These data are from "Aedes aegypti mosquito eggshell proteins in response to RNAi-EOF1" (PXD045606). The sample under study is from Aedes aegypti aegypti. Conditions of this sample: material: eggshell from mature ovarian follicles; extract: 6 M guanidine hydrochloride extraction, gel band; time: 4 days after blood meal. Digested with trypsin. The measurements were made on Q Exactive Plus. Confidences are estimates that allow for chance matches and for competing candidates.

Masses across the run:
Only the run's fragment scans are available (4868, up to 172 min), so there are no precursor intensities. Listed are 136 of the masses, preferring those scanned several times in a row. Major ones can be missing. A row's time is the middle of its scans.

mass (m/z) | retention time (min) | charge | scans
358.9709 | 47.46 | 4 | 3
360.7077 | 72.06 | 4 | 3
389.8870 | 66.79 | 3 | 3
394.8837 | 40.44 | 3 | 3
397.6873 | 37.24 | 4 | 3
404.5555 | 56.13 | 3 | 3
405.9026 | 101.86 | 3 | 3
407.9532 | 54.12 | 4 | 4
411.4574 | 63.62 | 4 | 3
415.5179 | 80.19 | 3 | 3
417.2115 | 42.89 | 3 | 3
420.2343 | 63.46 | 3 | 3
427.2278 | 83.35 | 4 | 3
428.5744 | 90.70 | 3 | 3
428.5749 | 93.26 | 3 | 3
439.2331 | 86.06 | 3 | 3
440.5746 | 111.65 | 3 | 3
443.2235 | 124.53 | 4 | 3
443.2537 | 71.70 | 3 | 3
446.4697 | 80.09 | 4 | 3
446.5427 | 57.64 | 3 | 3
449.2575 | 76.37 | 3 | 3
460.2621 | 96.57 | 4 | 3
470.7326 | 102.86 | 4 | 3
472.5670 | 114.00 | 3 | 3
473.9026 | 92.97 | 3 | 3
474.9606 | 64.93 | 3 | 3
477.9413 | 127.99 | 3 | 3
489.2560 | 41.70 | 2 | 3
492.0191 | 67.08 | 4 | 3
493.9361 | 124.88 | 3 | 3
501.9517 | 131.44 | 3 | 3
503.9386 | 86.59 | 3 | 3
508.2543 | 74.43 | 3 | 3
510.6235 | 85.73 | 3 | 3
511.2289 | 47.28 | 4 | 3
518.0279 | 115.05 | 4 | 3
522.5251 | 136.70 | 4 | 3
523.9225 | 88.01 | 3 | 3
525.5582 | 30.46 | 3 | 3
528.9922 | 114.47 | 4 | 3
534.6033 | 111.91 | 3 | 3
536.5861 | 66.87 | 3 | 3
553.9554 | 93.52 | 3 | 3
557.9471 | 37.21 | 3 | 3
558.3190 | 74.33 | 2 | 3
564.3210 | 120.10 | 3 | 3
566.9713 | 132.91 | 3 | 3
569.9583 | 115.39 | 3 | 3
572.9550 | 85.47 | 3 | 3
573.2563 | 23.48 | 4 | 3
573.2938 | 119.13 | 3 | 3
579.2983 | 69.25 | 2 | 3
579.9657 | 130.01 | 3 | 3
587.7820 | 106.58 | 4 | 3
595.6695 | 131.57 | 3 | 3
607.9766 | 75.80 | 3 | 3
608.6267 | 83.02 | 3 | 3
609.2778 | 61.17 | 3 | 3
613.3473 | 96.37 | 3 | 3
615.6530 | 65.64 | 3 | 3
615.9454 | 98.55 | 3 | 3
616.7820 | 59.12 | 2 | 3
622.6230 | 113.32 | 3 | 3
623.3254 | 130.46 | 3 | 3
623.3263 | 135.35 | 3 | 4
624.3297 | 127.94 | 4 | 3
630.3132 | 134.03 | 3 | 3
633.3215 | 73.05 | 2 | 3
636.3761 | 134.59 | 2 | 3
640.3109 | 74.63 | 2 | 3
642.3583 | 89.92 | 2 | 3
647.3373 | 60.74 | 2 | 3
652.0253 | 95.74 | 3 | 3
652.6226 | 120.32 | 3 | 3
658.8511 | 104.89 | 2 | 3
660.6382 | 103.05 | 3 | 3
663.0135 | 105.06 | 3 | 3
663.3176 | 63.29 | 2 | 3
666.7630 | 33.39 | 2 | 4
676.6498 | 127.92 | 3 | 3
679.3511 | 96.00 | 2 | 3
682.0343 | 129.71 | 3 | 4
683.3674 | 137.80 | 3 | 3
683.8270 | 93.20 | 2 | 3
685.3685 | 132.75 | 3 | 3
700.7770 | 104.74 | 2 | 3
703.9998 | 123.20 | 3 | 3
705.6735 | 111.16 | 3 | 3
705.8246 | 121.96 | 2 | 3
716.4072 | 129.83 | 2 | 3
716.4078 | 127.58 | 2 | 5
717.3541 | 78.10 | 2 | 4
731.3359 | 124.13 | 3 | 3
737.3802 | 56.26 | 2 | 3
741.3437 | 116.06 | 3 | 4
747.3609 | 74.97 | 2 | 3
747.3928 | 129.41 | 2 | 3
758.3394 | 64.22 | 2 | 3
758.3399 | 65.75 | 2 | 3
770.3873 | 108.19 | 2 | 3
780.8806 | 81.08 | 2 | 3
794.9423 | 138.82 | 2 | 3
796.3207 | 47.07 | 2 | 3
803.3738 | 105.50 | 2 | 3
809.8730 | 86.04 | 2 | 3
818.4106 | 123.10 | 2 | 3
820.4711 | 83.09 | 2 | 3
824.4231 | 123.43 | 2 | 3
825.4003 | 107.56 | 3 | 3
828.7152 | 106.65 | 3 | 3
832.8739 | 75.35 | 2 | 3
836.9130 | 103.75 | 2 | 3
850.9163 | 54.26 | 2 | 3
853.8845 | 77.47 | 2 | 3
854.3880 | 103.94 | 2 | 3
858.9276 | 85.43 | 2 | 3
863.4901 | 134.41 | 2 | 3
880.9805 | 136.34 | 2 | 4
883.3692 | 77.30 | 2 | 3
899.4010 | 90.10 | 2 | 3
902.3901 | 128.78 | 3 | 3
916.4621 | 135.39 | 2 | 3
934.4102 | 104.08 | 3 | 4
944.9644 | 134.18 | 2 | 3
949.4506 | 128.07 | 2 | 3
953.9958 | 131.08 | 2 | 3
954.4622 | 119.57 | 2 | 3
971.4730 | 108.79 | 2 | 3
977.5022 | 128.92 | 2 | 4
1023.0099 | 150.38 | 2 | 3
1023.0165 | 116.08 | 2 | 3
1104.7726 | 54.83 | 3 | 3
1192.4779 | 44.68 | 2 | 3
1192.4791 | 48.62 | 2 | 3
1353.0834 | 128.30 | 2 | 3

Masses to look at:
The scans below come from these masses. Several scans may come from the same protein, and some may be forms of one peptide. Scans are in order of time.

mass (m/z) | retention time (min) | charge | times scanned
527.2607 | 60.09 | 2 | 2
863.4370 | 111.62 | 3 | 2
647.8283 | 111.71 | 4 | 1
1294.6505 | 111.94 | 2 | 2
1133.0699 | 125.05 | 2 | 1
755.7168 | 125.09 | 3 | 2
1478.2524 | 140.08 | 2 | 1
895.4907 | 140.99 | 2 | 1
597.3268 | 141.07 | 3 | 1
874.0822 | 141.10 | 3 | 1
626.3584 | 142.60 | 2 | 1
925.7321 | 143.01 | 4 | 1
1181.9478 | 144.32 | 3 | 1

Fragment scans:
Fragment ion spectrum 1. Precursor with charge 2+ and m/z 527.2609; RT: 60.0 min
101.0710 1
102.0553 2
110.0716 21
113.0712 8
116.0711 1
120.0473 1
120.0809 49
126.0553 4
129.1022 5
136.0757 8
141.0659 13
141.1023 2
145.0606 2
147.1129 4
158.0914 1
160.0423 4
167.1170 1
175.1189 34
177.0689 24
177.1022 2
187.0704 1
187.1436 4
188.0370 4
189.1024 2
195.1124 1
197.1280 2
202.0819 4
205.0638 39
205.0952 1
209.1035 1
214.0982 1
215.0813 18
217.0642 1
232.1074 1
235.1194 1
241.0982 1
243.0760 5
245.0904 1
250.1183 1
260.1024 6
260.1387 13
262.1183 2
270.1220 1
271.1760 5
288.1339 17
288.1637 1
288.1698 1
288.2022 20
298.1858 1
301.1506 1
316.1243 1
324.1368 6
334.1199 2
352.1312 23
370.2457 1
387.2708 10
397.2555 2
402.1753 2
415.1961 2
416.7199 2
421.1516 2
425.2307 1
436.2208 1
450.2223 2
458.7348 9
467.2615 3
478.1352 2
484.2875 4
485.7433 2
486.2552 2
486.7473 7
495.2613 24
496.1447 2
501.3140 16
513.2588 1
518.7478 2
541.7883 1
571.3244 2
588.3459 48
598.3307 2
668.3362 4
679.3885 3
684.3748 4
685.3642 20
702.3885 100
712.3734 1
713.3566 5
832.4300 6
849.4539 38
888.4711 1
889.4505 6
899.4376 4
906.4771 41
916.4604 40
Fragment ions: a1 = 120.0473 | F immonium = 120.0809 | b2-CH4SO = 141.0659 | y1-NH3 = 158.0914 | y1 = 175.1189 | a2 = 177.0689 | internal-GF-CO = 177.1022 | internal-NS = 202.0819 | b2 = 205.0638 | internal-GF = 205.0952 | internal-FN = 262.1183 | y2-NH3 = 271.1760 | b3-CH4SO = 288.1339 | y2 = 288.2022 | internal-SNV = 301.1506 | internal-NSN = 316.1243 | a3 = 324.1368 | b3-H2O = 334.1199 | b3 = 352.1312 | y3-NH3 = 370.2457 | y3 = 387.2708 | b4-CH4SO = 402.1753 | internal-NSNV = 415.1961 | y7-NH3^2 = 416.7199 | y7^2 = 425.2307 | y4-NH3 = 484.2875 | p-CH4SO^2 = 495.2613 | y4 = 501.3140 | p-NH3^2 = 518.7478 | y5-NH3 = 571.3244 | y5 = 588.3459 | y6-H2O = 684.3748 | y6-NH3 = 685.3642 | y6 = 702.3885 | y7-NH3 = 832.4300 | y7 = 849.4539 | y8-H2O = 888.4711 | y8-NH3 = 889.4505 | y8 = 906.4771
Leading candidate: M[+15.9949]GFNSNVLR (99%)
Protein: Glucose-methanol-choline oxidoreductase N-terminal domain-containing protein (110679627, A0A6I8U312)

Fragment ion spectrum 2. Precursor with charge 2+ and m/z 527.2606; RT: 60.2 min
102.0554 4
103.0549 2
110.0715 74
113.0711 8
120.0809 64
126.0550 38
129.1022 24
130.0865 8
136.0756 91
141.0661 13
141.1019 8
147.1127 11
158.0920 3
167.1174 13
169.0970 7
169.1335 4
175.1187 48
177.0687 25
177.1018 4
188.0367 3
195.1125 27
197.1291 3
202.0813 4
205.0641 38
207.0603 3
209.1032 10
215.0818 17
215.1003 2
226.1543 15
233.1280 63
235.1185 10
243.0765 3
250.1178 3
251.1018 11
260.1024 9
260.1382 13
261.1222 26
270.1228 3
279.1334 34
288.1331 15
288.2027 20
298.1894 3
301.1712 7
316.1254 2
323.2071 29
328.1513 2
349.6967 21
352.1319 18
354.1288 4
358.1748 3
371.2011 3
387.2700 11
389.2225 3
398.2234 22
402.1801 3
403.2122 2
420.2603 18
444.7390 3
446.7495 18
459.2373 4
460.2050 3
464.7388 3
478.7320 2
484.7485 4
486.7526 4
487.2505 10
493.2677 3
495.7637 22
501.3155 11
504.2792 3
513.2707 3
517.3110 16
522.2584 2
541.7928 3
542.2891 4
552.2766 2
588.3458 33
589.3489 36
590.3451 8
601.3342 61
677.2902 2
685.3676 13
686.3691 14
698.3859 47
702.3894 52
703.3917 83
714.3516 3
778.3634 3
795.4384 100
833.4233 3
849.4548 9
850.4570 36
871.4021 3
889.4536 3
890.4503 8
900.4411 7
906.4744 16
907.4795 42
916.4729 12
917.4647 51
The same precursor as scan 1 and at about the same time. Shared peaks include that scan's y1, y2, y3, y4, y5, y6, y7 and y8.
Fragment ions: F immonium = 120.0809 | b2-CH4SO = 141.0661 | y1-NH3 = 158.0920 | y1 = 175.1187 | a2 = 177.0687 | b2 = 205.0641 | b3-CH4SO = 288.1331 | y2 = 288.2027 | internal-NSN = 316.1254 | b3 = 352.1319 | y3 = 387.2700 | b4-CH4SO = 402.1801 | y8-H2O^2 = 444.7390 | y4 = 501.3155 | y5 = 588.3458 | y6-NH3 = 685.3676 | y6 = 702.3894 | y7 = 849.4548 | y8-NH3 = 889.4536 | y8 = 906.4744
Leading candidate: M[+15.9949]GFNSNVLR (99%)
Protein: Glucose-methanol-choline oxidoreductase N-terminal domain-containing protein (110679627, A0A6I8U312)

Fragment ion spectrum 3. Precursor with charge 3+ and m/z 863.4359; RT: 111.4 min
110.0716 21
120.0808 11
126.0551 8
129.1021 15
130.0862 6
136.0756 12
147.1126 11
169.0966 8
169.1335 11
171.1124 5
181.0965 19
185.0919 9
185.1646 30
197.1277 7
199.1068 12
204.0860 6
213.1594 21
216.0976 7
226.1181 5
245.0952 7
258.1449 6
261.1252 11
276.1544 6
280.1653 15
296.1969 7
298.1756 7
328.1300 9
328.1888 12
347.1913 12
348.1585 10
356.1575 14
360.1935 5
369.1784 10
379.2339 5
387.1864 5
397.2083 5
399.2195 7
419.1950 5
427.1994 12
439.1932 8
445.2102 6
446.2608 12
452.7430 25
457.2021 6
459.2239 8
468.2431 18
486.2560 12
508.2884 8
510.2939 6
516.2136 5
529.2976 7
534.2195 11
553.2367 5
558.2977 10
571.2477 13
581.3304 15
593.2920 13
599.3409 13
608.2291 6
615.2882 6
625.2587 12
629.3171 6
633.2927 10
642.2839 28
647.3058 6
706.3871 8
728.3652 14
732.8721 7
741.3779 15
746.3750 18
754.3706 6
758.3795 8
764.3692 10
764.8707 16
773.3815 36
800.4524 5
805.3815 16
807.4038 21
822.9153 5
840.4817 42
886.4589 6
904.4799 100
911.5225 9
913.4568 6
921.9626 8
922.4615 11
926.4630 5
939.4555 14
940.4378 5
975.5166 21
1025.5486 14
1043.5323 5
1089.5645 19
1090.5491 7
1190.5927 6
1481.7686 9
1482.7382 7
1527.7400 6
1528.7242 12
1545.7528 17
Fragment ions: y1-H2O = 129.1021 | y1-NH3 = 130.0862 | y1 = 147.1126 | internal-AP = 169.0966 | internal-VP-CO = 169.1335 | internal-VA = 171.1124 | internal-PT-H2O = 181.0965 | internal-PS = 185.0919 | a2 = 185.1646 | internal-VP = 197.1277 | internal-PT = 199.1068 | b2 = 213.1594 | internal-NT = 216.0976 | internal-M[+15.9949]P = 245.0952 | y2-H2O = 258.1449 | internal-IM[+15.9949] = 261.1252 | y2 = 276.1544 | internal-PTV-H2O = 280.1653 | internal-PTV = 298.1756 | b3 = 328.1888 | y3 = 347.1913 | internal-SIM[+15.9949] = 348.1585 | internal-PSGN = 356.1575 | internal-IM[+15.9949]V = 360.1935 | internal-DASI = 387.1864 | b4 = 399.2195 | internal-ASIM[+15.9949] = 419.1950 | internal-SIM[+15.9949]P = 445.2102 | y4 = 446.2608 | y8^2 = 452.7430 | internal-PSGNT = 457.2021 | internal-IM[+15.9949]PT = 459.2239 | b5-H2O = 468.2431 | b5 = 486.2560 | y5-CH4SO = 529.2976 | internal-PTIM[+15.9949]V = 558.2977 | internal-PSGNTN = 571.2477 | b6-H2O = 581.3304 | y5 = 593.2920 | b6 = 599.3409 | y6 = 706.3871 | b7-H2O = 728.3652 | y15-CH4SO^2 = 741.3779 | b7 = 746.3750 | y22^3 = 754.3706 | y15-H2O^2 = 764.3692 | y15-NH3^2 = 764.8707 | y15^2 = 773.3815 | y16^2 = 822.9153 | y8-CH4SO = 840.4817 | y8-H2O = 886.4589 | y8 = 904.4799 | y9-CH4SO = 911.5225 | y18-NH3^2 = 913.4568 | y18^2 = 921.9626 | y18^2 iso1 = 922.4615 | b9-H2O = 926.4630 | y9 = 975.5166 | b10 = 1043.5323 | y10 = 1089.5645 | y11 = 1190.5927 | y15-H2O = 1527.7400 | y15-NH3 = 1528.7242 | y15 = 1545.7528
Leading candidate: IVDASIM[+15.9949]PTVPSGNTNAPTIM[+15.9949]VAEK (99%)
Protein: Glucose-methanol-choline oxidoreductase N-terminal domain-containing protein (110679627, A0A6I8U312)

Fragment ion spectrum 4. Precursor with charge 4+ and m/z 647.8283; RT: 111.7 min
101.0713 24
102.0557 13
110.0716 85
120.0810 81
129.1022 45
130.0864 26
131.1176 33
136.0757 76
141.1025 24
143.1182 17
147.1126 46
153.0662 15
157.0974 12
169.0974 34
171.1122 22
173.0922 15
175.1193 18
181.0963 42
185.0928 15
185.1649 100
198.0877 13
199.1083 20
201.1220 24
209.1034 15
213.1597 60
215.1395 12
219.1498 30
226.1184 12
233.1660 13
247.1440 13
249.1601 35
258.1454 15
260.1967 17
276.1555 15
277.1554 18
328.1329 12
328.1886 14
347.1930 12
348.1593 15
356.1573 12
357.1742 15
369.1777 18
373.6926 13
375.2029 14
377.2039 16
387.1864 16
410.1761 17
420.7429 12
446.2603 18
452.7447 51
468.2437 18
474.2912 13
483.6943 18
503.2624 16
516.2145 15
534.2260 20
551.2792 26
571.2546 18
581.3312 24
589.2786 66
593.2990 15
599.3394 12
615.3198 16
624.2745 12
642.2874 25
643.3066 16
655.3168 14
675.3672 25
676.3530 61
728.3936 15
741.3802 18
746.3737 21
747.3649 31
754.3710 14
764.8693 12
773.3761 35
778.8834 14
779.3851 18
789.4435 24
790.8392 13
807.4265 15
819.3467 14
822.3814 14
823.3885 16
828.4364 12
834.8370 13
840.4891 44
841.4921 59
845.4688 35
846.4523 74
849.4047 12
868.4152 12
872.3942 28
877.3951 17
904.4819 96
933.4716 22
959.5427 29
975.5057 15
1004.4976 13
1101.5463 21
The same neutral mass as scan 3, in a different charge state and at about the same time. Shared peaks include scan 3's y1, y2, y3, y4, y5, y8, y8^2 and y15^2.
Fragment ions: E immonium = 102.0557 | y1-H2O = 129.1022 | y1-NH3 = 130.0864 | y1 = 147.1126 | a2 = 185.1649 | b2 = 213.1597 | y2-H2O = 258.1454 | y2 = 276.1555 | b3 = 328.1886 | y3 = 347.1930 | internal-SIM[+15.9949] = 348.1593 | internal-PSGN = 356.1573 | internal-DASI = 387.1864 | y8-CH4SO^2 = 420.7429 | y4 = 446.2603 | y8^2 = 452.7447 | b5-H2O = 468.2437 | b6-H2O = 581.3312 | y5 = 593.2990 | b6 = 599.3394 | y15-CH4SO^2 = 741.3802 | b7 = 746.3737 | y15-NH3^2 = 764.8693 | y15^2 = 773.3761 | y7 = 807.4265 | y8 = 904.4819
Leading candidate: IVDASIM[+15.9949]PTVPSGNTNAPTIM[+15.9949]VAEK (99%)
Protein: Glucose-methanol-choline oxidoreductase N-terminal domain-containing protein (110679627, A0A6I8U312)

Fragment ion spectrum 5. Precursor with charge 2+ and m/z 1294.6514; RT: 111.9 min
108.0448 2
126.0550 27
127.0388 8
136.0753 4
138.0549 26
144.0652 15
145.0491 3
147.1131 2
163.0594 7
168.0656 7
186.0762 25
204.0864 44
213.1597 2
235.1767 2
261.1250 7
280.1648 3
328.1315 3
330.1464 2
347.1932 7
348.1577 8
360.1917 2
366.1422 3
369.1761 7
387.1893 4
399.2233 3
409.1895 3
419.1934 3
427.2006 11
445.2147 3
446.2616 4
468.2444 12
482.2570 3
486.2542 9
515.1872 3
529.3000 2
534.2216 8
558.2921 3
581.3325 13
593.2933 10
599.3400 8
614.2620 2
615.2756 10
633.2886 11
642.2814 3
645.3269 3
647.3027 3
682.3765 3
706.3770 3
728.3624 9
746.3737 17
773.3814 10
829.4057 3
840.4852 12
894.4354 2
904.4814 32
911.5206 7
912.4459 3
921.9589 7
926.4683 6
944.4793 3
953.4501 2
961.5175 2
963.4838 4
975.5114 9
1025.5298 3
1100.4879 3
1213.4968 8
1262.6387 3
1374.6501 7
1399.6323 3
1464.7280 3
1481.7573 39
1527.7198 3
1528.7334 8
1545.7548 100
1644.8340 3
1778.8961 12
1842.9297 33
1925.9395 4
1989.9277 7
The same neutral mass as scan 3, in a different charge state and at about the same time. Recurring here: that scan's y4, y5, y6, y8, y9, y15, y15^2 and y18^2.
Fragment ions: y1 = 147.1131 | b2 = 213.1597 | internal-IM[+15.9949] = 261.1250 | internal-SIM[+15.9949]-H2O = 330.1464 | y3 = 347.1932 | internal-SIM[+15.9949] = 348.1577 | internal-IM[+15.9949]V = 360.1917 | internal-DASI = 387.1893 | b4 = 399.2233 | internal-ASIM[+15.9949] = 419.1934 | y4 = 446.2616 | b5-H2O = 468.2444 | internal-PTVPS = 482.2570 | b5 = 486.2542 | y5-CH4SO = 529.3000 | internal-PTIM[+15.9949]V = 558.2921 | b6-H2O = 581.3325 | y5 = 593.2933 | b6 = 599.3400 | b7-CH4SO = 682.3765 | y6 = 706.3770 | b7-H2O = 728.3624 | b7 = 746.3737 | y15^2 = 773.3814 | y8-CH4SO = 840.4852 | y8 = 904.4814 | y9-CH4SO = 911.5206 | y18^2 = 921.9589 | b9-H2O = 926.4683 | b9 = 944.4793 | y9 = 975.5114 | b10-H2O = 1025.5298 | y15-CH4SO = 1481.7573 | y15-H2O = 1527.7198 | y15-NH3 = 1528.7334 | y15 = 1545.7548 | y16 = 1644.8340 | y18 = 1842.9297 | y19 = 1989.9277
Leading candidate: IVDASIM[+15.9949]PTVPSGNTNAPTIM[+15.9949]VAEK (99%)
Protein: Glucose-methanol-choline oxidoreductase N-terminal domain-containing protein (110679627, A0A6I8U312)

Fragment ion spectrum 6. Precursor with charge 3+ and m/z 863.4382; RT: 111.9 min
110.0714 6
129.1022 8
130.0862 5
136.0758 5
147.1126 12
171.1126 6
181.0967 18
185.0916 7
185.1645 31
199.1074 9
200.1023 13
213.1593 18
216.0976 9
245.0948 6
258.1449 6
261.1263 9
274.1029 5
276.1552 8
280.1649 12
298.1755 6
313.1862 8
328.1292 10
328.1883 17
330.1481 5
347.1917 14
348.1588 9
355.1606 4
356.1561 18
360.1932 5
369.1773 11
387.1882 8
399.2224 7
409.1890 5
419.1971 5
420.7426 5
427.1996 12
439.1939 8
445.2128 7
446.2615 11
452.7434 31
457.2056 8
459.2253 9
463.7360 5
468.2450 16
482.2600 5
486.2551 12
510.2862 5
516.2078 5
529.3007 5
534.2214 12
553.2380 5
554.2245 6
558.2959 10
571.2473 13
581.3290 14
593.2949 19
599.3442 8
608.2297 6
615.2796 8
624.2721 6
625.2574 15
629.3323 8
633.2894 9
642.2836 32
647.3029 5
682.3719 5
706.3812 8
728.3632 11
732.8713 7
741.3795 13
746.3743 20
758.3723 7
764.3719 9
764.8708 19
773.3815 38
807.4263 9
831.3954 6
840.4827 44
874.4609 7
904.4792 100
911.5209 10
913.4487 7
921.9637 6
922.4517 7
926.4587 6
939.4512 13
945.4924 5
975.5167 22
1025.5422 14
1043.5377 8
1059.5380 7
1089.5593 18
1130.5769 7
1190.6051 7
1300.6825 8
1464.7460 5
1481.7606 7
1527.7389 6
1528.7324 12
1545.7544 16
The same neutral mass as scan 5, at another charge and at about the same time. Recurring here: that scan's y4, y5, y6, y8, y9, y15, y15^2 and y18^2.
Fragment ions: y1-H2O = 129.1022 | y1-NH3 = 130.0862 | y1 = 147.1126 | internal-VA = 171.1126 | internal-PT-H2O = 181.0967 | internal-PS = 185.0916 | a2 = 185.1645 | internal-PT = 199.1074 | b2 = 213.1593 | internal-NT = 216.0976 | internal-M[+15.9949]P = 245.0948 | y2-H2O = 258.1449 | internal-IM[+15.9949] = 261.1263 | internal-DAS = 274.1029 | y2 = 276.1552 | internal-PTV-H2O = 280.1649 | internal-PTV = 298.1755 | b3 = 328.1883 | internal-SIM[+15.9949]-H2O = 330.1481 | y3 = 347.1917 | internal-SIM[+15.9949] = 348.1588 | internal-PSGN = 356.1561 | internal-IM[+15.9949]V = 360.1932 | internal-DASI = 387.1882 | b4 = 399.2224 | internal-ASIM[+15.9949] = 419.1971 | y8-CH4SO^2 = 420.7426 | internal-SIM[+15.9949]P = 445.2128 | y4 = 446.2615 | y8^2 = 452.7434 | internal-PSGNT = 457.2056 | internal-IM[+15.9949]PT = 459.2253 | b5-H2O = 468.2450 | internal-PTVPS = 482.2600 | b5 = 486.2551 | y5-CH4SO = 529.3007 | internal-PTIM[+15.9949]V = 558.2959 | internal-PSGNTN = 571.2473 | b6-H2O = 581.3290 | y5 = 593.2949 | b6 = 599.3442 | internal-PTIM[+15.9949]VA = 629.3323 | b7-CH4SO = 682.3719 | y6 = 706.3812 | b7-H2O = 728.3632 | y15-CH4SO^2 = 741.3795 | b7 = 746.3743 | y15-H2O^2 = 764.3719 | y15-NH3^2 = 764.8708 | y15^2 = 773.3815 | y7 = 807.4263 | y8-CH4SO = 840.4827 | y8 = 904.4792 | y9-CH4SO = 911.5209 | y18-NH3^2 = 913.4487 | y18^2 = 921.9637 | b9-H2O = 926.4587 | y9 = 975.5167 | b10 = 1043.5377 | y10 = 1089.5593 | y11 = 1190.6051 | y15-CH4SO = 1481.7606 | y15-H2O = 1527.7389 | y15-NH3 = 1528.7324 | y15 = 1545.7544
Leading candidate: IVDASIM[+15.9949]PTVPSGNTNAPTIM[+15.9949]VAEK (99%)
Protein: Glucose-methanol-choline oxidoreductase N-terminal domain-containing protein (110679627, A0A6I8U312)

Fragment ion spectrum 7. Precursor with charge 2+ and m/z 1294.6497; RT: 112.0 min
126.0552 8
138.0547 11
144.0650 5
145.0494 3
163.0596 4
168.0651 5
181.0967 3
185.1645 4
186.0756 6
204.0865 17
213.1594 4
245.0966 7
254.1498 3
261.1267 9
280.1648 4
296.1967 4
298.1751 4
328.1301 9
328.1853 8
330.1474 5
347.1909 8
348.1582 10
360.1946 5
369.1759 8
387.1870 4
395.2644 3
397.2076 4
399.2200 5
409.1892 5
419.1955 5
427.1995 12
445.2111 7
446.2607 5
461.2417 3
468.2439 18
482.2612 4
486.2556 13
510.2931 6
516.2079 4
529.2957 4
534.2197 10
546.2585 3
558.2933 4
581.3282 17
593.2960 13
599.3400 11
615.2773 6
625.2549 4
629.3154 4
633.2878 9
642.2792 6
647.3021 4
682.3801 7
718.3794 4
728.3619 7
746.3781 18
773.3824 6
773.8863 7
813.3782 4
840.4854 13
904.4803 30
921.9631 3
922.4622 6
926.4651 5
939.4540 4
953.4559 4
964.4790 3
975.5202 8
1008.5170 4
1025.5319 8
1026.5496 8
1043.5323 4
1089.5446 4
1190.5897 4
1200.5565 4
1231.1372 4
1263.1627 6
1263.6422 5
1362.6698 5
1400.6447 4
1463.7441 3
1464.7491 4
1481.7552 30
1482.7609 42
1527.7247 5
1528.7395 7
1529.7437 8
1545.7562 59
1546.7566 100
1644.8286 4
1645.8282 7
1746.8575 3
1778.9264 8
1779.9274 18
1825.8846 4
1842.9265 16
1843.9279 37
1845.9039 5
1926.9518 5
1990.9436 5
Same neutral mass as scan 4, in a different charge state and at about the same time. The peaks in common include that scan's b3, b6, b7, y3, y4, y5, y8 and y15^2.
Fragment ions: a2 = 185.1645 | b2 = 213.1594 | internal-PTV-H2O = 280.1648 | internal-PTV = 298.1751 | b3 = 328.1853 | internal-SIM[+15.9949]-H2O = 330.1474 | y3 = 347.1909 | internal-SIM[+15.9949] = 348.1582 | internal-IM[+15.9949]V = 360.1946 | internal-DASI = 387.1870 | b4 = 399.2200 | internal-ASIM[+15.9949] = 419.1955 | internal-SIM[+15.9949]P = 445.2111 | y4 = 446.2607 | internal-TIM[+15.9949]V = 461.2417 | b5-H2O = 468.2439 | internal-PTVPS = 482.2612 | b5 = 486.2556 | y5-CH4SO = 529.2957 | internal-PTIM[+15.9949]V = 558.2933 | b6-H2O = 581.3282 | y5 = 593.2960 | b6 = 599.3400 | b7-CH4SO = 682.3801 | a7 = 718.3794 | b7-H2O = 728.3619 | b7 = 746.3781 | y15^2 = 773.3824 | y15^2 iso1 = 773.8863 | y8-CH4SO = 840.4854 | y8 = 904.4803 | y18^2 = 921.9631 | y18^2 iso1 = 922.4622 | b9-H2O = 926.4651 | y9 = 975.5202 | b10-H2O = 1025.5319 | b10 = 1043.5323 | y15-CH4SO = 1481.7552 | y15-CH4SO iso1 = 1482.7609 | y15-NH3 = 1528.7395 | y15-NH3 iso1 = 1529.7437 | y15 = 1545.7562 | y15 iso1 = 1546.7566 | y16 = 1644.8286 | y16 iso1 = 1645.8282 | y18-CH4SO = 1778.9264 | y18-NH3 = 1825.8846 | y18 = 1842.9265
Leading candidate: IVDASIM[+15.9949]PTVPSGNTNAPTIM[+15.9949]VAEK (99%)
Protein: Glucose-methanol-choline oxidoreductase N-terminal domain-containing protein (110679627, A0A6I8U312)

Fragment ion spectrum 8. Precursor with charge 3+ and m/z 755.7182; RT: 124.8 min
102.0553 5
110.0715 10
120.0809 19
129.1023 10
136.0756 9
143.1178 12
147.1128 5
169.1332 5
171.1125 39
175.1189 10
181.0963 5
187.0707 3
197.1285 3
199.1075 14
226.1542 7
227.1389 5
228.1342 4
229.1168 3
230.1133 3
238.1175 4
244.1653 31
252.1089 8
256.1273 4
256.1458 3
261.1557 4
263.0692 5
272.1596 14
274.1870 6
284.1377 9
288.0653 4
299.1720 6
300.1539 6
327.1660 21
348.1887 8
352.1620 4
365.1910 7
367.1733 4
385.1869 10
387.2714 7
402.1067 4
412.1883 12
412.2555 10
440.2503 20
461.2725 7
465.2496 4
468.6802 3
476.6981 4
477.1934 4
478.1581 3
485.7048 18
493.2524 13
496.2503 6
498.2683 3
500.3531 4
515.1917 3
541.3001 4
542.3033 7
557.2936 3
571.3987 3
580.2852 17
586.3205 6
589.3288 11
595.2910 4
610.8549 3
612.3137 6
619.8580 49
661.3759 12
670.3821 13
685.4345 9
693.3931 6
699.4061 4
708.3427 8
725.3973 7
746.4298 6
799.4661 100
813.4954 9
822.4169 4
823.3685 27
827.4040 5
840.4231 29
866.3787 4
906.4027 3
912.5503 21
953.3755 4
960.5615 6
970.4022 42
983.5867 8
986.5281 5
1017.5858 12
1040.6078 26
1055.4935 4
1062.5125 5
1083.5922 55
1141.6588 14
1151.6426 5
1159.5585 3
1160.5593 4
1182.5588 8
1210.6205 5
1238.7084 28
Fragment ions: H immonium = 110.0715 | y1-H2O = 129.1023 | y1 = 147.1128 | y2-H2O = 226.1542 | y2-NH3 = 227.1389 | y2 = 244.1653 | b2 = 252.1089 | b3 = 365.1910 | internal-PWT = 385.1869 | b7^2 = 412.1883 | b8-H2O^2 = 476.6981 | b8-NH3^2 = 477.1934 | internal-SQDM[+15.9949] = 478.1581 | b8^2 = 485.7048 | b4 = 493.2524 | internal-PWTI = 498.2683 | b5 = 580.2852 | y5 = 586.3205 | internal-PWTIN = 612.3137 | y6 = 699.4061 | b6 = 708.3427 | internal-PWTINI = 725.3973 | b7 = 823.3685 | b14^2 = 840.4231 | b8-CH4SO = 906.4027 | b8-NH3 = 953.3755 | b8 = 970.4022 | y8 = 986.5281 | y9 = 1083.5922 | b10 = 1182.5588
Leading candidate: NHIQSQDM[+15.9949]IVPWTINIDPK (99%)
Protein: Glucose-methanol-choline oxidoreductase N-terminal domain-containing protein (110679627, A0A6I8U312)

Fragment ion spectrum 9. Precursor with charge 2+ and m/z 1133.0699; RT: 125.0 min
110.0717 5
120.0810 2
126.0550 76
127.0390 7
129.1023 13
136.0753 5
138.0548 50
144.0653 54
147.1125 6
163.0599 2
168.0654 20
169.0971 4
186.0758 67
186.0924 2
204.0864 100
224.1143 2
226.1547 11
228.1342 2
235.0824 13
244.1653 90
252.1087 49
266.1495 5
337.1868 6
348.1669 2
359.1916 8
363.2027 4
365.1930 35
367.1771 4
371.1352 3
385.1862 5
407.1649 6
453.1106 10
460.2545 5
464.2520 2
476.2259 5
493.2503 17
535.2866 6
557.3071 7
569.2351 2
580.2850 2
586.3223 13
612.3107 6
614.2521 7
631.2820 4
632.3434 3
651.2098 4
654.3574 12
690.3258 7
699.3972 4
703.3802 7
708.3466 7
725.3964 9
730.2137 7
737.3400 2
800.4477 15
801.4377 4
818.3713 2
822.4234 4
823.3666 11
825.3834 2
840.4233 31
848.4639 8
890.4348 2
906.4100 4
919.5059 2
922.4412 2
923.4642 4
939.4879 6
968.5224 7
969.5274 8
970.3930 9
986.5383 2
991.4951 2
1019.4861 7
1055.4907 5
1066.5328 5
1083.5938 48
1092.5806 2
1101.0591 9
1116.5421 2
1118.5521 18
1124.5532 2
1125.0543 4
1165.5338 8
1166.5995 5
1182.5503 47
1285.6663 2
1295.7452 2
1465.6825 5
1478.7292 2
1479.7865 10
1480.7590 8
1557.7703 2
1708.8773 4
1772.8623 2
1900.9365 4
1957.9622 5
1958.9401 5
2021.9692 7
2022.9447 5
Same neutral mass as scan 8, at another charge and at about the same time. Recurring here: scan 8's b10, b14^2, y1, y2, y5, y6, y8 and y9.
Fragment ions: H immonium = 110.0717 | y1-H2O = 129.1023 | y1 = 147.1125 | a2 = 224.1143 | y2-H2O = 226.1547 | internal-IN = 228.1342 | b2-NH3 = 235.0824 | y2 = 244.1653 | b2 = 252.1087 | b3-NH3 = 348.1669 | y3 = 359.1916 | b3 = 365.1930 | internal-PWT-H2O = 367.1771 | internal-PWT = 385.1862 | b4-NH3 = 476.2259 | b4 = 493.2503 | b5 = 580.2850 | y5 = 586.3223 | internal-PWTIN = 612.3107 | b6-H2O = 690.3258 | y6 = 699.3972 | b6 = 708.3466 | internal-PWTINI = 725.3964 | y7 = 800.4477 | b7 = 823.3666 | b14^2 = 840.4233 | b8-CH4SO = 906.4100 | y8-H2O = 968.5224 | y8-H2O iso1 = 969.5274 | b8 = 970.3930 | y8 = 986.5383 | b9-CH4SO = 1019.4861 | y9 = 1083.5938 | b10-CH4SO = 1118.5521 | p-NH3^2 = 1124.5532 | p-NH3^2 iso1 = 1125.0543 | b10-NH3 = 1165.5338 | b10 = 1182.5503 | y11 = 1295.7452 | b12 = 1465.6825 | y13 = 1557.7703 | y15-CH4SO = 1708.8773 | y15 = 1772.8623 | y16 = 1900.9365 | b17-CH4SO = 1957.9622 | b17 = 2021.9692
Leading candidate: NHIQSQDM[+15.9949]IVPWTINIDPK (99%)
Protein: Glucose-methanol-choline oxidoreductase N-terminal domain-containing protein (110679627, A0A6I8U312)

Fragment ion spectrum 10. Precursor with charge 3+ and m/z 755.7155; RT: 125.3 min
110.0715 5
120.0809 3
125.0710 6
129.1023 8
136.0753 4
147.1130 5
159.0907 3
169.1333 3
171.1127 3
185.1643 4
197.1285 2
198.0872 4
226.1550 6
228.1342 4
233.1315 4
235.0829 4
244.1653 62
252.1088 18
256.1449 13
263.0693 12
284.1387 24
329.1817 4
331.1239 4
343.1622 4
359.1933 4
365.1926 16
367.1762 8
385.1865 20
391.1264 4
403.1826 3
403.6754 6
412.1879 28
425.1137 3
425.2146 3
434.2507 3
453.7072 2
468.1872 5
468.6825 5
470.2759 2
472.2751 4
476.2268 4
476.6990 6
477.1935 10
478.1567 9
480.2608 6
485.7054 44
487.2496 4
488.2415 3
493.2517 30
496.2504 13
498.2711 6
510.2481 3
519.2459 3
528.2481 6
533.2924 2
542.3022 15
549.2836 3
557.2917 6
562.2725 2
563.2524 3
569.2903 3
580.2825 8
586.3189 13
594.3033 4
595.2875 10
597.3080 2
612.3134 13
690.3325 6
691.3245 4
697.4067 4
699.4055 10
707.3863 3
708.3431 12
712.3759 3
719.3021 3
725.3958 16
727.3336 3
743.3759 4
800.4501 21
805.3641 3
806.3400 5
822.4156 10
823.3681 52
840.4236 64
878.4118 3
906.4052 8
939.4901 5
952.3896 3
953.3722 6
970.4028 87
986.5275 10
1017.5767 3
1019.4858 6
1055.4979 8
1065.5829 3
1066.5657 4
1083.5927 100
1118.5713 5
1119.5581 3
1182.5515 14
Same neutral mass as scan 9, at another charge and at about the same time. Recurring here: scan 9's b10, y1, y2, y3, y5, y6, y7 and y8.
Fragment ions: H immonium = 110.0715 | y1-H2O = 129.1023 | y1 = 147.1130 | W immonium = 159.0907 | internal-VP-CO = 169.1333 | internal-VP = 197.1285 | y2-H2O = 226.1550 | internal-IN = 228.1342 | b2-NH3 = 235.0829 | y2 = 244.1653 | b2 = 252.1088 | internal-PW-CO = 256.1449 | internal-DM[+15.9949] = 263.0693 | internal-PW = 284.1387 | internal-IQS = 329.1817 | internal-SQD = 331.1239 | internal-NID = 343.1622 | y3 = 359.1933 | b3 = 365.1926 | internal-PWT-H2O = 367.1762 | internal-PWT = 385.1865 | internal-QDM[+15.9949] = 391.1264 | b7-H2O^2 = 403.1826 | b7-NH3^2 = 403.6754 | b7^2 = 412.1879 | y4 = 472.2751 | b4-NH3 = 476.2268 | b8-H2O^2 = 476.6990 | b8-NH3^2 = 477.1935 | internal-SQDM[+15.9949] = 478.1567 | b8^2 = 485.7054 | b4 = 493.2517 | internal-PWTI = 498.2711 | y9-H2O^2 = 533.2924 | b5-H2O = 562.2725 | b5-NH3 = 563.2524 | y5-NH3 = 569.2903 | b5 = 580.2825 | y5 = 586.3189 | internal-PWTIN = 612.3134 | b6-H2O = 690.3325 | y6 = 699.4055 | b6 = 708.3431 | internal-PWTINI = 725.3958 | y7 = 800.4501 | b7-H2O = 805.3641 | b7-NH3 = 806.3400 | b7 = 823.3681 | b8-CH4SO = 906.4052 | b8-H2O = 952.3896 | b8-NH3 = 953.3722 | b8 = 970.4028 | y8 = 986.5275 | b9-CH4SO = 1019.4858 | b10 = 1182.5515
Leading candidate: NHIQSQDM[+15.9949]IVPWTINIDPK (99%)
Protein: Glucose-methanol-choline oxidoreductase N-terminal domain-containing protein (110679627, A0A6I8U312)

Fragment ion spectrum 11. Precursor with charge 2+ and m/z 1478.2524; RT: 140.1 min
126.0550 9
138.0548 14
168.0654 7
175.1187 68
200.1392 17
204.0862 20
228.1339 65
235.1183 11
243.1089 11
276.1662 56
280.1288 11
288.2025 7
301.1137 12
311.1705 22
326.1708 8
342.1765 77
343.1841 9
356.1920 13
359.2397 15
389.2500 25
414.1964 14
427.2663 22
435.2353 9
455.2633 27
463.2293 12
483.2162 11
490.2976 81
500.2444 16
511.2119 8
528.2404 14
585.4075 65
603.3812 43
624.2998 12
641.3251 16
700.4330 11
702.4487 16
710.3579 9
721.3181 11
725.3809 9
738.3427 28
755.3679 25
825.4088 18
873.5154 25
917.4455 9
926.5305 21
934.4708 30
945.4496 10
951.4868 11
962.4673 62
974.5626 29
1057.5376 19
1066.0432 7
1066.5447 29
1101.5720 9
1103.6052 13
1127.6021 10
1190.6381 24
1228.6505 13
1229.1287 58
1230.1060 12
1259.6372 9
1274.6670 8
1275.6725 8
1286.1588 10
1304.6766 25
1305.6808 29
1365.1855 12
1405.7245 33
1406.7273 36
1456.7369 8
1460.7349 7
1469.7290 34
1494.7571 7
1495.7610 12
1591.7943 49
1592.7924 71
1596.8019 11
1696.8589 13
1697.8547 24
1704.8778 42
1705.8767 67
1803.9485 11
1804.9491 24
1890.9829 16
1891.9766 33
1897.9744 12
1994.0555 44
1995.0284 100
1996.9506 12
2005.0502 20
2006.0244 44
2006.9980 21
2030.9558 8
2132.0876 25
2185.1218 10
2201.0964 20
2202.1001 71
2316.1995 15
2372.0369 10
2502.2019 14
Fragment ions: y1 = 175.1187 | a2 = 200.1392 | b2 = 228.1339 | y2 = 288.2025 | internal-PLD = 326.1708 | y3 = 359.2397 | internal-HPSI = 435.2353 | internal-PLDH = 463.2293 | b5-NH3 = 483.2162 | b5 = 500.2444 | y5 = 585.4075 | y6 = 700.4330 | b8 = 825.4088 | y8 = 926.5305 | a9 = 934.4708 | b9-NH3 = 945.4496 | b9 = 962.4673 | y19-NH3^2 = 1057.5376 | y19^2 = 1066.0432 | y10 = 1127.6021 | b12 = 1259.6372 | y11 = 1274.6670 | y11 iso1 = 1275.6725 | p-NH3^2 = 1469.7290 | y13 = 1494.7571 | y13 iso1 = 1495.7610 | y15 = 1696.8589 | y15 iso1 = 1697.8547
Leading candidate: INSANPLDHPSITTGYFSNPEDLIAIR (90%)
Protein: Glucose-methanol-choline oxidoreductase N-terminal domain-containing protein (110679627, A0A6I8U312)
Another precursor seems to contribute: VQNINANPVNSVIDATNSETGNVITITR (2+, m/z 1477.76): y2 = 276.1662 | b3 = 342.1765 | y3 = 389.2500 | b4 = 455.2633 | y4 = 490.2976 | y5 = 603.3812 | y6 = 702.4487 | y8 = 873.5154 | y9 = 974.5626 | y10 = 1103.6052 | y11 = 1190.6381 | y12 = 1304.6766 | y13 = 1405.7245 | y15 = 1591.7943 | y16 = 1704.8778 | y17 = 1803.9485 | y18 = 1890.9829

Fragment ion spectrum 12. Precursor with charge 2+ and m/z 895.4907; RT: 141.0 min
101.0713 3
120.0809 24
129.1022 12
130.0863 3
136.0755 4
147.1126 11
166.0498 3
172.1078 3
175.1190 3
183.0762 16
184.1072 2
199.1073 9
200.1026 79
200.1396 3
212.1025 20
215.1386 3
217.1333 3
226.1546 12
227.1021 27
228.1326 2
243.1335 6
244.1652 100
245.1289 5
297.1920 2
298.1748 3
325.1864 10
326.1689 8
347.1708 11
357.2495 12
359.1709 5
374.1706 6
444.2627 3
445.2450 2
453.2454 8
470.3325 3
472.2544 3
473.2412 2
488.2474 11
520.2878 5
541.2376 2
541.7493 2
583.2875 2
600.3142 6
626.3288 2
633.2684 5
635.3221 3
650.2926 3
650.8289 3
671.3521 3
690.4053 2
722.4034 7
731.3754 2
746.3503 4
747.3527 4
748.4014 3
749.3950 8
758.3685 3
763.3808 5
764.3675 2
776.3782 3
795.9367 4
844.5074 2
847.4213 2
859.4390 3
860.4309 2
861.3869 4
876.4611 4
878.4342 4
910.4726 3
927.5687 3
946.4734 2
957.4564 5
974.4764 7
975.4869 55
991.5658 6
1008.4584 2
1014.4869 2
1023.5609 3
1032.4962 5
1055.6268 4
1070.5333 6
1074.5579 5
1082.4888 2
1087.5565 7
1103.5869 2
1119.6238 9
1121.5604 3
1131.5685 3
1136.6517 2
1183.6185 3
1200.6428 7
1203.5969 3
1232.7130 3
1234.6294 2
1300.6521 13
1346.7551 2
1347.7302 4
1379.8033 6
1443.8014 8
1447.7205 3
Fragment ions: Q immonium = 101.0713 | F immonium = 120.0809 | y1-H2O = 129.1022 | y1-NH3 = 130.0863 | y1 = 147.1126 | a2 = 172.1078 | b2-NH3 = 183.0762 | internal-PN-CO = 184.1072 | b2 = 200.1026 | internal-NI-CO = 200.1396 | internal-PN = 212.1025 | internal-FP-CO = 217.1333 | y2-H2O = 226.1546 | internal-NI = 228.1326 | y2 = 244.1652 | internal-FP = 245.1289 | internal-PNI = 325.1864 | b3 = 347.1708 | y3 = 357.2495 | internal-FPN = 359.1709 | internal-PNIQ = 453.2454 | y4 = 470.3325 | internal-FPNI = 472.2544 | b5-NH3 = 541.2376 | internal-PNIQF = 600.3142 | b6 = 671.3521 | y12-CH4SO^2 = 690.4053 | y12^2 = 722.4034 | internal-PNIQFM[+15.9949] = 747.3527 | y13^2 = 795.9367 | y8-CH4SO = 927.5687 | b8 = 946.4734 | y8 = 991.5658 | y9-CH4SO = 1055.6268 | y9 = 1119.6238 | y10 = 1232.7130 | y11 = 1346.7551 | y12-CH4SO = 1379.8033 | y12 = 1443.8014
Leading candidate: AQFPNIQFM[+15.9949]NLLIPK (99%)
Protein: Glucose-methanol-choline oxidoreductase N-terminal domain-containing protein (110679627, A0A6I8U312)

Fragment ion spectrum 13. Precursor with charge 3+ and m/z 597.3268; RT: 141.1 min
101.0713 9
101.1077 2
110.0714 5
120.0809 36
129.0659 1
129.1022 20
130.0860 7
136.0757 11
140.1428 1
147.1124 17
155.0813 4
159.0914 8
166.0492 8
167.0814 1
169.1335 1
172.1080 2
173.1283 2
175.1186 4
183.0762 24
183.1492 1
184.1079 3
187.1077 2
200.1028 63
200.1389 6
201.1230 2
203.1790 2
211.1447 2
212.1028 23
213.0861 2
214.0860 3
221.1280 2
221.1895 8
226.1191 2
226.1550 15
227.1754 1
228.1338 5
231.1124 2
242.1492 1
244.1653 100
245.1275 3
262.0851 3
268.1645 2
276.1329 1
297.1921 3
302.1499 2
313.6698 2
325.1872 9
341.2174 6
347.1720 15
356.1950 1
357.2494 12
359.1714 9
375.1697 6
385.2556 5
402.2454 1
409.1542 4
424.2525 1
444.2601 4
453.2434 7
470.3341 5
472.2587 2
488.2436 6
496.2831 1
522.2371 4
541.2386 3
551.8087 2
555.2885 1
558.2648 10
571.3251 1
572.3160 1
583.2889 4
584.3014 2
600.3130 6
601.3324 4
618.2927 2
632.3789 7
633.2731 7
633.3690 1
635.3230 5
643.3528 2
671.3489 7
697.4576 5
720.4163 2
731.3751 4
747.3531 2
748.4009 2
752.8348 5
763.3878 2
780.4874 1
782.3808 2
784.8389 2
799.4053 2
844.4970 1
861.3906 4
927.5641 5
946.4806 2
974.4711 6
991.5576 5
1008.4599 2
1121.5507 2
The same neutral mass as scan 12, at another charge and at about the same time. The peaks in common include that scan's b3, b6, b8, y1, y2, y3, y4 and y8.
Fragment ions: Q immonium = 101.0713 | K immonium = 101.1077 | F immonium = 120.0809 | y1-H2O = 129.1022 | y1-NH3 = 130.0860 | y1 = 147.1124 | a2 = 172.1080 | b2-NH3 = 183.0762 | internal-IP-CO = 183.1492 | internal-PN-CO = 184.1079 | b2 = 200.1028 | internal-NI-CO = 200.1389 | internal-IP = 211.1447 | internal-PN = 212.1028 | y2-H2O = 226.1550 | internal-LL = 227.1754 | internal-NI = 228.1338 | internal-IQ = 242.1492 | y2 = 244.1653 | internal-FP = 245.1275 | internal-M[+15.9949]N = 262.0851 | internal-QF = 276.1329 | internal-PNI = 325.1872 | internal-NLL = 341.2174 | b3 = 347.1720 | internal-NIQ = 356.1950 | y3 = 357.2494 | internal-FPN = 359.1714 | internal-M[+15.9949]NL = 375.1697 | internal-FM[+15.9949]N = 409.1542 | internal-PNIQ = 453.2434 | y4 = 470.3341 | y8^2 = 496.2831 | internal-FM[+15.9949]NL = 522.2371 | b5-NH3 = 541.2386 | y9-NH3^2 = 551.8087 | b5 = 558.2648 | internal-PNIQF = 600.3130 | a6 = 643.3528 | b6 = 671.3489 | y6 = 697.4576 | internal-PNIQFM[+15.9949] = 747.3531 | b7-NH3 = 782.3808 | b7 = 799.4053 | y7 = 844.4970 | y8-CH4SO = 927.5641 | b8 = 946.4806 | y8 = 991.5576
Leading candidate: AQFPNIQFM[+15.9949]NLLIPK (99%)
Protein: Glucose-methanol-choline oxidoreductase N-terminal domain-containing protein (110679627, A0A6I8U312)

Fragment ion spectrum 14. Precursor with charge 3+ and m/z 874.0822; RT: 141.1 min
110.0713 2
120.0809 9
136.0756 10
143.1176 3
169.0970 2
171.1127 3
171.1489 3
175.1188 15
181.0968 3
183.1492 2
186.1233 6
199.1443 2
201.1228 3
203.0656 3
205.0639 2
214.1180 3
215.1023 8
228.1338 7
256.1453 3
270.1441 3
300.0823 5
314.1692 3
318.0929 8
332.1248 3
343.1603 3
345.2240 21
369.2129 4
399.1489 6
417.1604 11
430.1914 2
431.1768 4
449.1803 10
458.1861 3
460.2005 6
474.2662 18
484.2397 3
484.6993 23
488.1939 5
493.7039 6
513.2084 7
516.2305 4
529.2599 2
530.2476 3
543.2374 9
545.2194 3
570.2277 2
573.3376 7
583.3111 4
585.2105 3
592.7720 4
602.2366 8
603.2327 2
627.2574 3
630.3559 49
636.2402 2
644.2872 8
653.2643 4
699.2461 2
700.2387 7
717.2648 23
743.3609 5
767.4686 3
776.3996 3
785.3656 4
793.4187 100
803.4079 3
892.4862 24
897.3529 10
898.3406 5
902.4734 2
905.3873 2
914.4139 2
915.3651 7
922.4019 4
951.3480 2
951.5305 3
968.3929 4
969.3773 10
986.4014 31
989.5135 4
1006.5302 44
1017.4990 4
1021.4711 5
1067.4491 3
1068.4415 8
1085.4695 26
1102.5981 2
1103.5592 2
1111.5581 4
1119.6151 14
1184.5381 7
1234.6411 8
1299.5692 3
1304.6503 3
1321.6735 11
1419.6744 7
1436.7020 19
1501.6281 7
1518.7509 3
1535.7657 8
Fragment ions: Y immonium = 136.0756 | internal-AV-CO = 143.1176 | internal-AV = 171.1127 | internal-VV-CO = 171.1489 | y1 = 175.1188 | internal-NV-CO = 186.1233 | internal-VV = 199.1443 | internal-DS = 203.0656 | b2 = 205.0639 | internal-NV = 214.1180 | internal-VD = 215.1023 | internal-LN = 228.1338 | internal-PTA = 270.1441 | internal-DSD-H2O = 300.0823 | internal-VVD = 314.1692 | internal-DSD = 318.0929 | internal-DLN = 343.1603 | y3 = 345.2240 | internal-PTAV = 369.2129 | internal-VDSD = 417.1604 | internal-SDLN = 430.1914 | internal-DSDL = 431.1768 | a4 = 460.2005 | y4 = 474.2662 | b4 = 488.1939 | internal-PWND = 513.2084 | y5 = 573.3376 | internal-PTAVVD = 583.3111 | b5-NH3 = 585.2105 | b5 = 602.2366 | y6 = 630.3559 | b6-CH4SO = 653.2643 | b6-NH3 = 700.2387 | b6 = 717.2648 | y7-NH3 = 776.3996 | y7 = 793.4187 | y8 = 892.4862 | b8-H2O = 897.3529 | b8-NH3 = 898.3406 | b8 = 915.3651 | b9-CH4SO = 922.4019 | b9-H2O = 968.3929 | b9-NH3 = 969.3773 | b9 = 986.4014 | y9 = 1006.5302 | b10-CH4SO = 1021.4711 | b10-NH3 = 1068.4415 | b10 = 1085.4695 | y10 = 1119.6151 | b11 = 1184.5381 | y11 = 1234.6411 | b12 = 1299.5692 | y12-NH3 = 1304.6503 | y12 = 1321.6735 | y13-NH3 = 1419.6744 | y13 = 1436.7020 | b14 = 1501.6281 | y14-NH3 = 1518.7509 | y14 = 1535.7657
Leading candidate: M[+15.9949]GPWNDPTAVVDSDLNVYGVEGLR (99%)
Protein: Glucose-methanol-choline oxidoreductase N-terminal domain-containing protein (110679627, A0A6I8U312)

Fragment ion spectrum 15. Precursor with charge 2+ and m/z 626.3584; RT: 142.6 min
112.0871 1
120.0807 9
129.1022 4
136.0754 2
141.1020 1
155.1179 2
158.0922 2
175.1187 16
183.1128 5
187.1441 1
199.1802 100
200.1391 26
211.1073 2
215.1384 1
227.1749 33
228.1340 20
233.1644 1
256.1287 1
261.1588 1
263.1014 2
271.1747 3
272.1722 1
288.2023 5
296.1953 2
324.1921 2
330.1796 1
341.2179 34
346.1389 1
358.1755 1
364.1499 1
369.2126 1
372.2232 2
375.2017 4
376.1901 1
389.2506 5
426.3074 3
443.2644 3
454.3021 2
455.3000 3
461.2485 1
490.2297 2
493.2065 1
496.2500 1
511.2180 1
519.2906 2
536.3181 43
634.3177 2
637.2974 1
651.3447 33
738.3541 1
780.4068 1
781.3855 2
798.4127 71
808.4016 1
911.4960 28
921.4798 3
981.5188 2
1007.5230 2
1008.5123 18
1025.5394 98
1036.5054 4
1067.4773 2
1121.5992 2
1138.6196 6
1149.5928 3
Fragment ions: R-NH3 immonium = 112.0871 | F immonium = 120.0807 | y1-NH3 = 158.0922 | y1 = 175.1187 | internal-TL-CO = 187.1441 | a2 = 199.1802 | internal-IN-CO = 200.1391 | internal-TL = 215.1384 | b2 = 227.1749 | internal-IN = 228.1340 | internal-LF-CO = 233.1644 | internal-LF = 261.1588 | internal-FD = 263.1014 | y2-NH3 = 271.1747 | y2 = 288.2023 | b3-NH3 = 324.1921 | b3 = 341.2179 | internal-DFT-H2O = 346.1389 | internal-DFT = 364.1499 | y3-NH3 = 372.2232 | internal-NLF = 375.2017 | y3 = 389.2506 | a4 = 426.3074 | b4 = 454.3021 | internal-NLFD = 490.2297 | internal-FDFT = 511.2180 | y4-NH3 = 519.2906 | y4 = 536.3181 | y5-NH3 = 634.3177 | y5 = 651.3447 | y6-H2O = 780.4068 | y6-NH3 = 781.3855 | y6 = 798.4127 | y7 = 911.4960 | y8-H2O = 1007.5230 | y8-NH3 = 1008.5123 | y8 = 1025.5394 | y9-NH3 = 1121.5992 | y9 = 1138.6196
Leading candidate: LINLFDFTLR (99%)
Protein: Glucose-methanol-choline oxidoreductase N-terminal domain-containing protein (110679627, A0A6I8U312)

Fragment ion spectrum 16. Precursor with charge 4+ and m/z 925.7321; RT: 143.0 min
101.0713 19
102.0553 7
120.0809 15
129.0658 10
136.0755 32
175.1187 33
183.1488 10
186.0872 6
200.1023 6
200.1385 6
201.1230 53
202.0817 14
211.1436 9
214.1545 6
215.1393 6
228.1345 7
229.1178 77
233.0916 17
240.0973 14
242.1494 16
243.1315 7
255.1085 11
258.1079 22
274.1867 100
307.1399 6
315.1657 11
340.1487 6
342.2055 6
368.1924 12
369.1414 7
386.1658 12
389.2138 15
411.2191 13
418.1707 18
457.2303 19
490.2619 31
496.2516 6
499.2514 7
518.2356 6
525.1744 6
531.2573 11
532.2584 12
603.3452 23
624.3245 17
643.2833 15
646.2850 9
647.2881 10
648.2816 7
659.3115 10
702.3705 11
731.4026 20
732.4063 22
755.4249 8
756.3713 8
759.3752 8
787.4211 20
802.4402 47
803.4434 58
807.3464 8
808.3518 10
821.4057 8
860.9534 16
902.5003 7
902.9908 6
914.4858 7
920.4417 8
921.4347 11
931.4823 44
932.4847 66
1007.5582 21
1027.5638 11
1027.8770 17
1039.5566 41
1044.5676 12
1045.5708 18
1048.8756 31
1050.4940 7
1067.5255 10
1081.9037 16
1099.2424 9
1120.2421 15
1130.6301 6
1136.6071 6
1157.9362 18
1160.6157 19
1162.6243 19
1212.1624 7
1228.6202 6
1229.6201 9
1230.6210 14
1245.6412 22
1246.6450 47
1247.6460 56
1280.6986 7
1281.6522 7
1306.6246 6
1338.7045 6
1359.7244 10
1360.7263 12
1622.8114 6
Fragment ions: Q immonium = 101.0713 | E immonium = 102.0553 | F immonium = 120.0809 | y1 = 175.1187 | a2 = 201.1230 | internal-GLG = 228.1345 | b2 = 229.1178 | b3 = 342.2055 | y6^2 = 411.2191 | b4 = 457.2303 | y10^2 = 624.3245 | y12^2 = 702.3705 | y14-CH4SO^2 = 755.4249 | y14^2 = 787.4211 | y15^2 = 860.9534 | y18-CH4SO^2 = 1007.5582 | y18^2 = 1039.5566 | y28^3 = 1048.8756 | y29^3 = 1081.9037 | y30^3 = 1120.2421 | y20-CH4SO^2 = 1130.6301 | y31^3 = 1157.9362 | y20^2 = 1162.6243 | y21^2 = 1212.1624 | y10-H2O = 1229.6201 | y10-NH3 = 1230.6210 | y10 = 1247.6460 | y22^2 = 1280.6986 | b15 = 1622.8114
Leading candidate: VELDVGGNLQDHVFVPIFFGLGVPITDITEM[+15.9949]RR (90%)
Protein: Glucose-methanol-choline oxidoreductase N-terminal domain-containing protein (110679627, A0A6I8U312)

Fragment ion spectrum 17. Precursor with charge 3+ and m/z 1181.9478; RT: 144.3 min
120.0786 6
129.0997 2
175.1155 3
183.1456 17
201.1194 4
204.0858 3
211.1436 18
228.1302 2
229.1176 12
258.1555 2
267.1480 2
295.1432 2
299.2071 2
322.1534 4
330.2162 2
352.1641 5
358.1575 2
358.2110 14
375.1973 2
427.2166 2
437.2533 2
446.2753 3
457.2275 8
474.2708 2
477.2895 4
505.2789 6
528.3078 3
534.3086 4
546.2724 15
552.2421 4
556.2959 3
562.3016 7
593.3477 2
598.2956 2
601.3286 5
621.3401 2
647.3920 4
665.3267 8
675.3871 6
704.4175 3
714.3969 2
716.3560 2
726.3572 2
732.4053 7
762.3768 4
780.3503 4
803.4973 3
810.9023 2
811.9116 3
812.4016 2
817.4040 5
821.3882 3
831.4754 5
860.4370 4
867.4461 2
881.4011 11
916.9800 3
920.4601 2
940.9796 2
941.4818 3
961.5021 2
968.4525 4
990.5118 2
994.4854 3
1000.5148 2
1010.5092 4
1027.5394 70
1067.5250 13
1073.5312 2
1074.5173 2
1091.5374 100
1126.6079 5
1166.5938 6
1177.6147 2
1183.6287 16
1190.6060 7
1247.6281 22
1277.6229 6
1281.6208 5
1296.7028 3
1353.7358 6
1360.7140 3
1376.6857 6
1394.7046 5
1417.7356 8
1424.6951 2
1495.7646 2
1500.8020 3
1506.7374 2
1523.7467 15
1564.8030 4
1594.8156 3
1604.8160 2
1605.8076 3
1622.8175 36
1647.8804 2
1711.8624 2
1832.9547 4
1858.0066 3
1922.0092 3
Against scan 16, this peptide measures about 156.08 Da lighter. Recurring here: scan 16's b2, b4 and b15. Moved by the same mass, divided by the ion's charge: scan 16's y10^2 to 546.2724 (y9^2 here), y18^2 to 961.5021 (y17^2 here).
Fragment ions: F immonium = 120.0786 | internal-PI = 211.1436 | b2 = 229.1176 | y2-CH4SO = 258.1555 | internal-FF-CO = 267.1480 | internal-FF = 295.1432 | y2 = 322.1534 | internal-FFG = 352.1641 | internal-ELD = 358.1575 | internal-PIF = 358.2110 | internal-PITD = 427.2166 | b4 = 457.2275 | internal-PIFF = 505.2789 | y9^2 = 546.2724 | y4 = 552.2421 | b5 = 556.2959 | internal-PIFFG = 562.3016 | y5-CH4SO = 601.3286 | y5 = 665.3267 | internal-PIFFGL = 675.3871 | y6-CH4SO = 716.3560 | b14^2 = 762.3768 | y6 = 780.3503 | b15^2 = 811.9116 | y7-CH4SO = 817.4040 | b16^2 = 860.4370 | y7 = 881.4011 | b17^2 = 916.9800 | y17^2 = 961.5021 | b18^2 = 990.5118 | y8 = 994.4854 | y9-CH4SO = 1027.5394 | y9-H2O = 1073.5312 | y9-NH3 = 1074.5173 | y9 = 1091.5374 | y10-CH4SO = 1126.6079 | b22^2 = 1177.6147 | y11-CH4SO = 1183.6287 | y10 = 1190.6060 | y11 = 1247.6281 | y13-CH4SO = 1353.7358 | y12 = 1360.7140 | b13 = 1376.6857 | y13 = 1417.7356 | y14-CH4SO = 1500.8020 | b14 = 1523.7467 | y14 = 1564.8030 | a15 = 1594.8156 | b15-H2O = 1604.8160 | b15-H2O iso1 = 1605.8076 | b15 = 1622.8175 | y15-CH4SO = 1647.8804 | y15 = 1711.8624 | b17 = 1832.9547 | y17-CH4SO = 1858.0066 | y17 = 1922.0092
Leading candidate: VELDVGGNLQDHVFVPIFFGLGVPITDITEM[+15.9949]R (99%)
Protein: Glucose-methanol-choline oxidoreductase N-terminal domain-containing protein (110679627, A0A6I8U312)

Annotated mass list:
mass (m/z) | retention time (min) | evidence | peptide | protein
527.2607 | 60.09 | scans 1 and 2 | M[+15.9949]GFNSNVLR | Glucose-methanol-choline oxidoreductase N-terminal domain-containing protein (A0A6I8U312)
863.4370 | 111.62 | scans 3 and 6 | IVDASIM[+15.9949]PTVPSGNTNAPTIM[+15.9949]VAEK | Glucose-methanol-choline oxidoreductase N-terminal domain-containing protein (A0A6I8U312)
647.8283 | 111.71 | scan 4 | IVDASIM[+15.9949]PTVPSGNTNAPTIM[+15.9949]VAEK | Glucose-methanol-choline oxidoreductase N-terminal domain-containing protein (A0A6I8U312)
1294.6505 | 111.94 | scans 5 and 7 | IVDASIM[+15.9949]PTVPSGNTNAPTIM[+15.9949]VAEK | Glucose-methanol-choline oxidoreductase N-terminal domain-containing protein (A0A6I8U312)
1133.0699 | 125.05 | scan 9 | NHIQSQDM[+15.9949]IVPWTINIDPK | Glucose-methanol-choline oxidoreductase N-terminal domain-containing protein (A0A6I8U312)
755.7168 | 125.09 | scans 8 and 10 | NHIQSQDM[+15.9949]IVPWTINIDPK | Glucose-methanol-choline oxidoreductase N-terminal domain-containing protein (A0A6I8U312)
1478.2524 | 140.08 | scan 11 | INSANPLDHPSITTGYFSNPEDLIAIR | Glucose-methanol-choline oxidoreductase N-terminal domain-containing protein (A0A6I8U312)
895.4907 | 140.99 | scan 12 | AQFPNIQFM[+15.9949]NLLIPK | Glucose-methanol-choline oxidoreductase N-terminal domain-containing protein (A0A6I8U312)
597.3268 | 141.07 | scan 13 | AQFPNIQFM[+15.9949]NLLIPK | Glucose-methanol-choline oxidoreductase N-terminal domain-containing protein (A0A6I8U312)
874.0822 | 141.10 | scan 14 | M[+15.9949]GPWNDPTAVVDSDLNVYGVEGLR | Glucose-methanol-choline oxidoreductase N-terminal domain-containing protein (A0A6I8U312)
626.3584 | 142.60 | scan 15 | LINLFDFTLR | Glucose-methanol-choline oxidoreductase N-terminal domain-containing protein (A0A6I8U312)
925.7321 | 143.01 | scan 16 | VELDVGGNLQDHVFVPIFFGLGVPITDITEM[+15.9949]RR | Glucose-methanol-choline oxidoreductase N-terminal domain-containing protein (A0A6I8U312)
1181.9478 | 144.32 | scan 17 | VELDVGGNLQDHVFVPIFFGLGVPITDITEM[+15.9949]R | Glucose-methanol-choline oxidoreductase N-terminal domain-containing protein (A0A6I8U312)

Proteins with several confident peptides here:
- Scans 1, 2, 3, 4, 5, 6, 7, 8, 9, 10, 11, 12, 13, 14, 15, 16 and 17: 9 peptides of Glucose-methanol-choline oxidoreductase N-terminal domain-containing protein (110679627, A0A6I8U312). These scans cover residues 239-271, 274-283, 307-321, 333-341, 345-363, 370-396 and 457-505 of its 515 residues.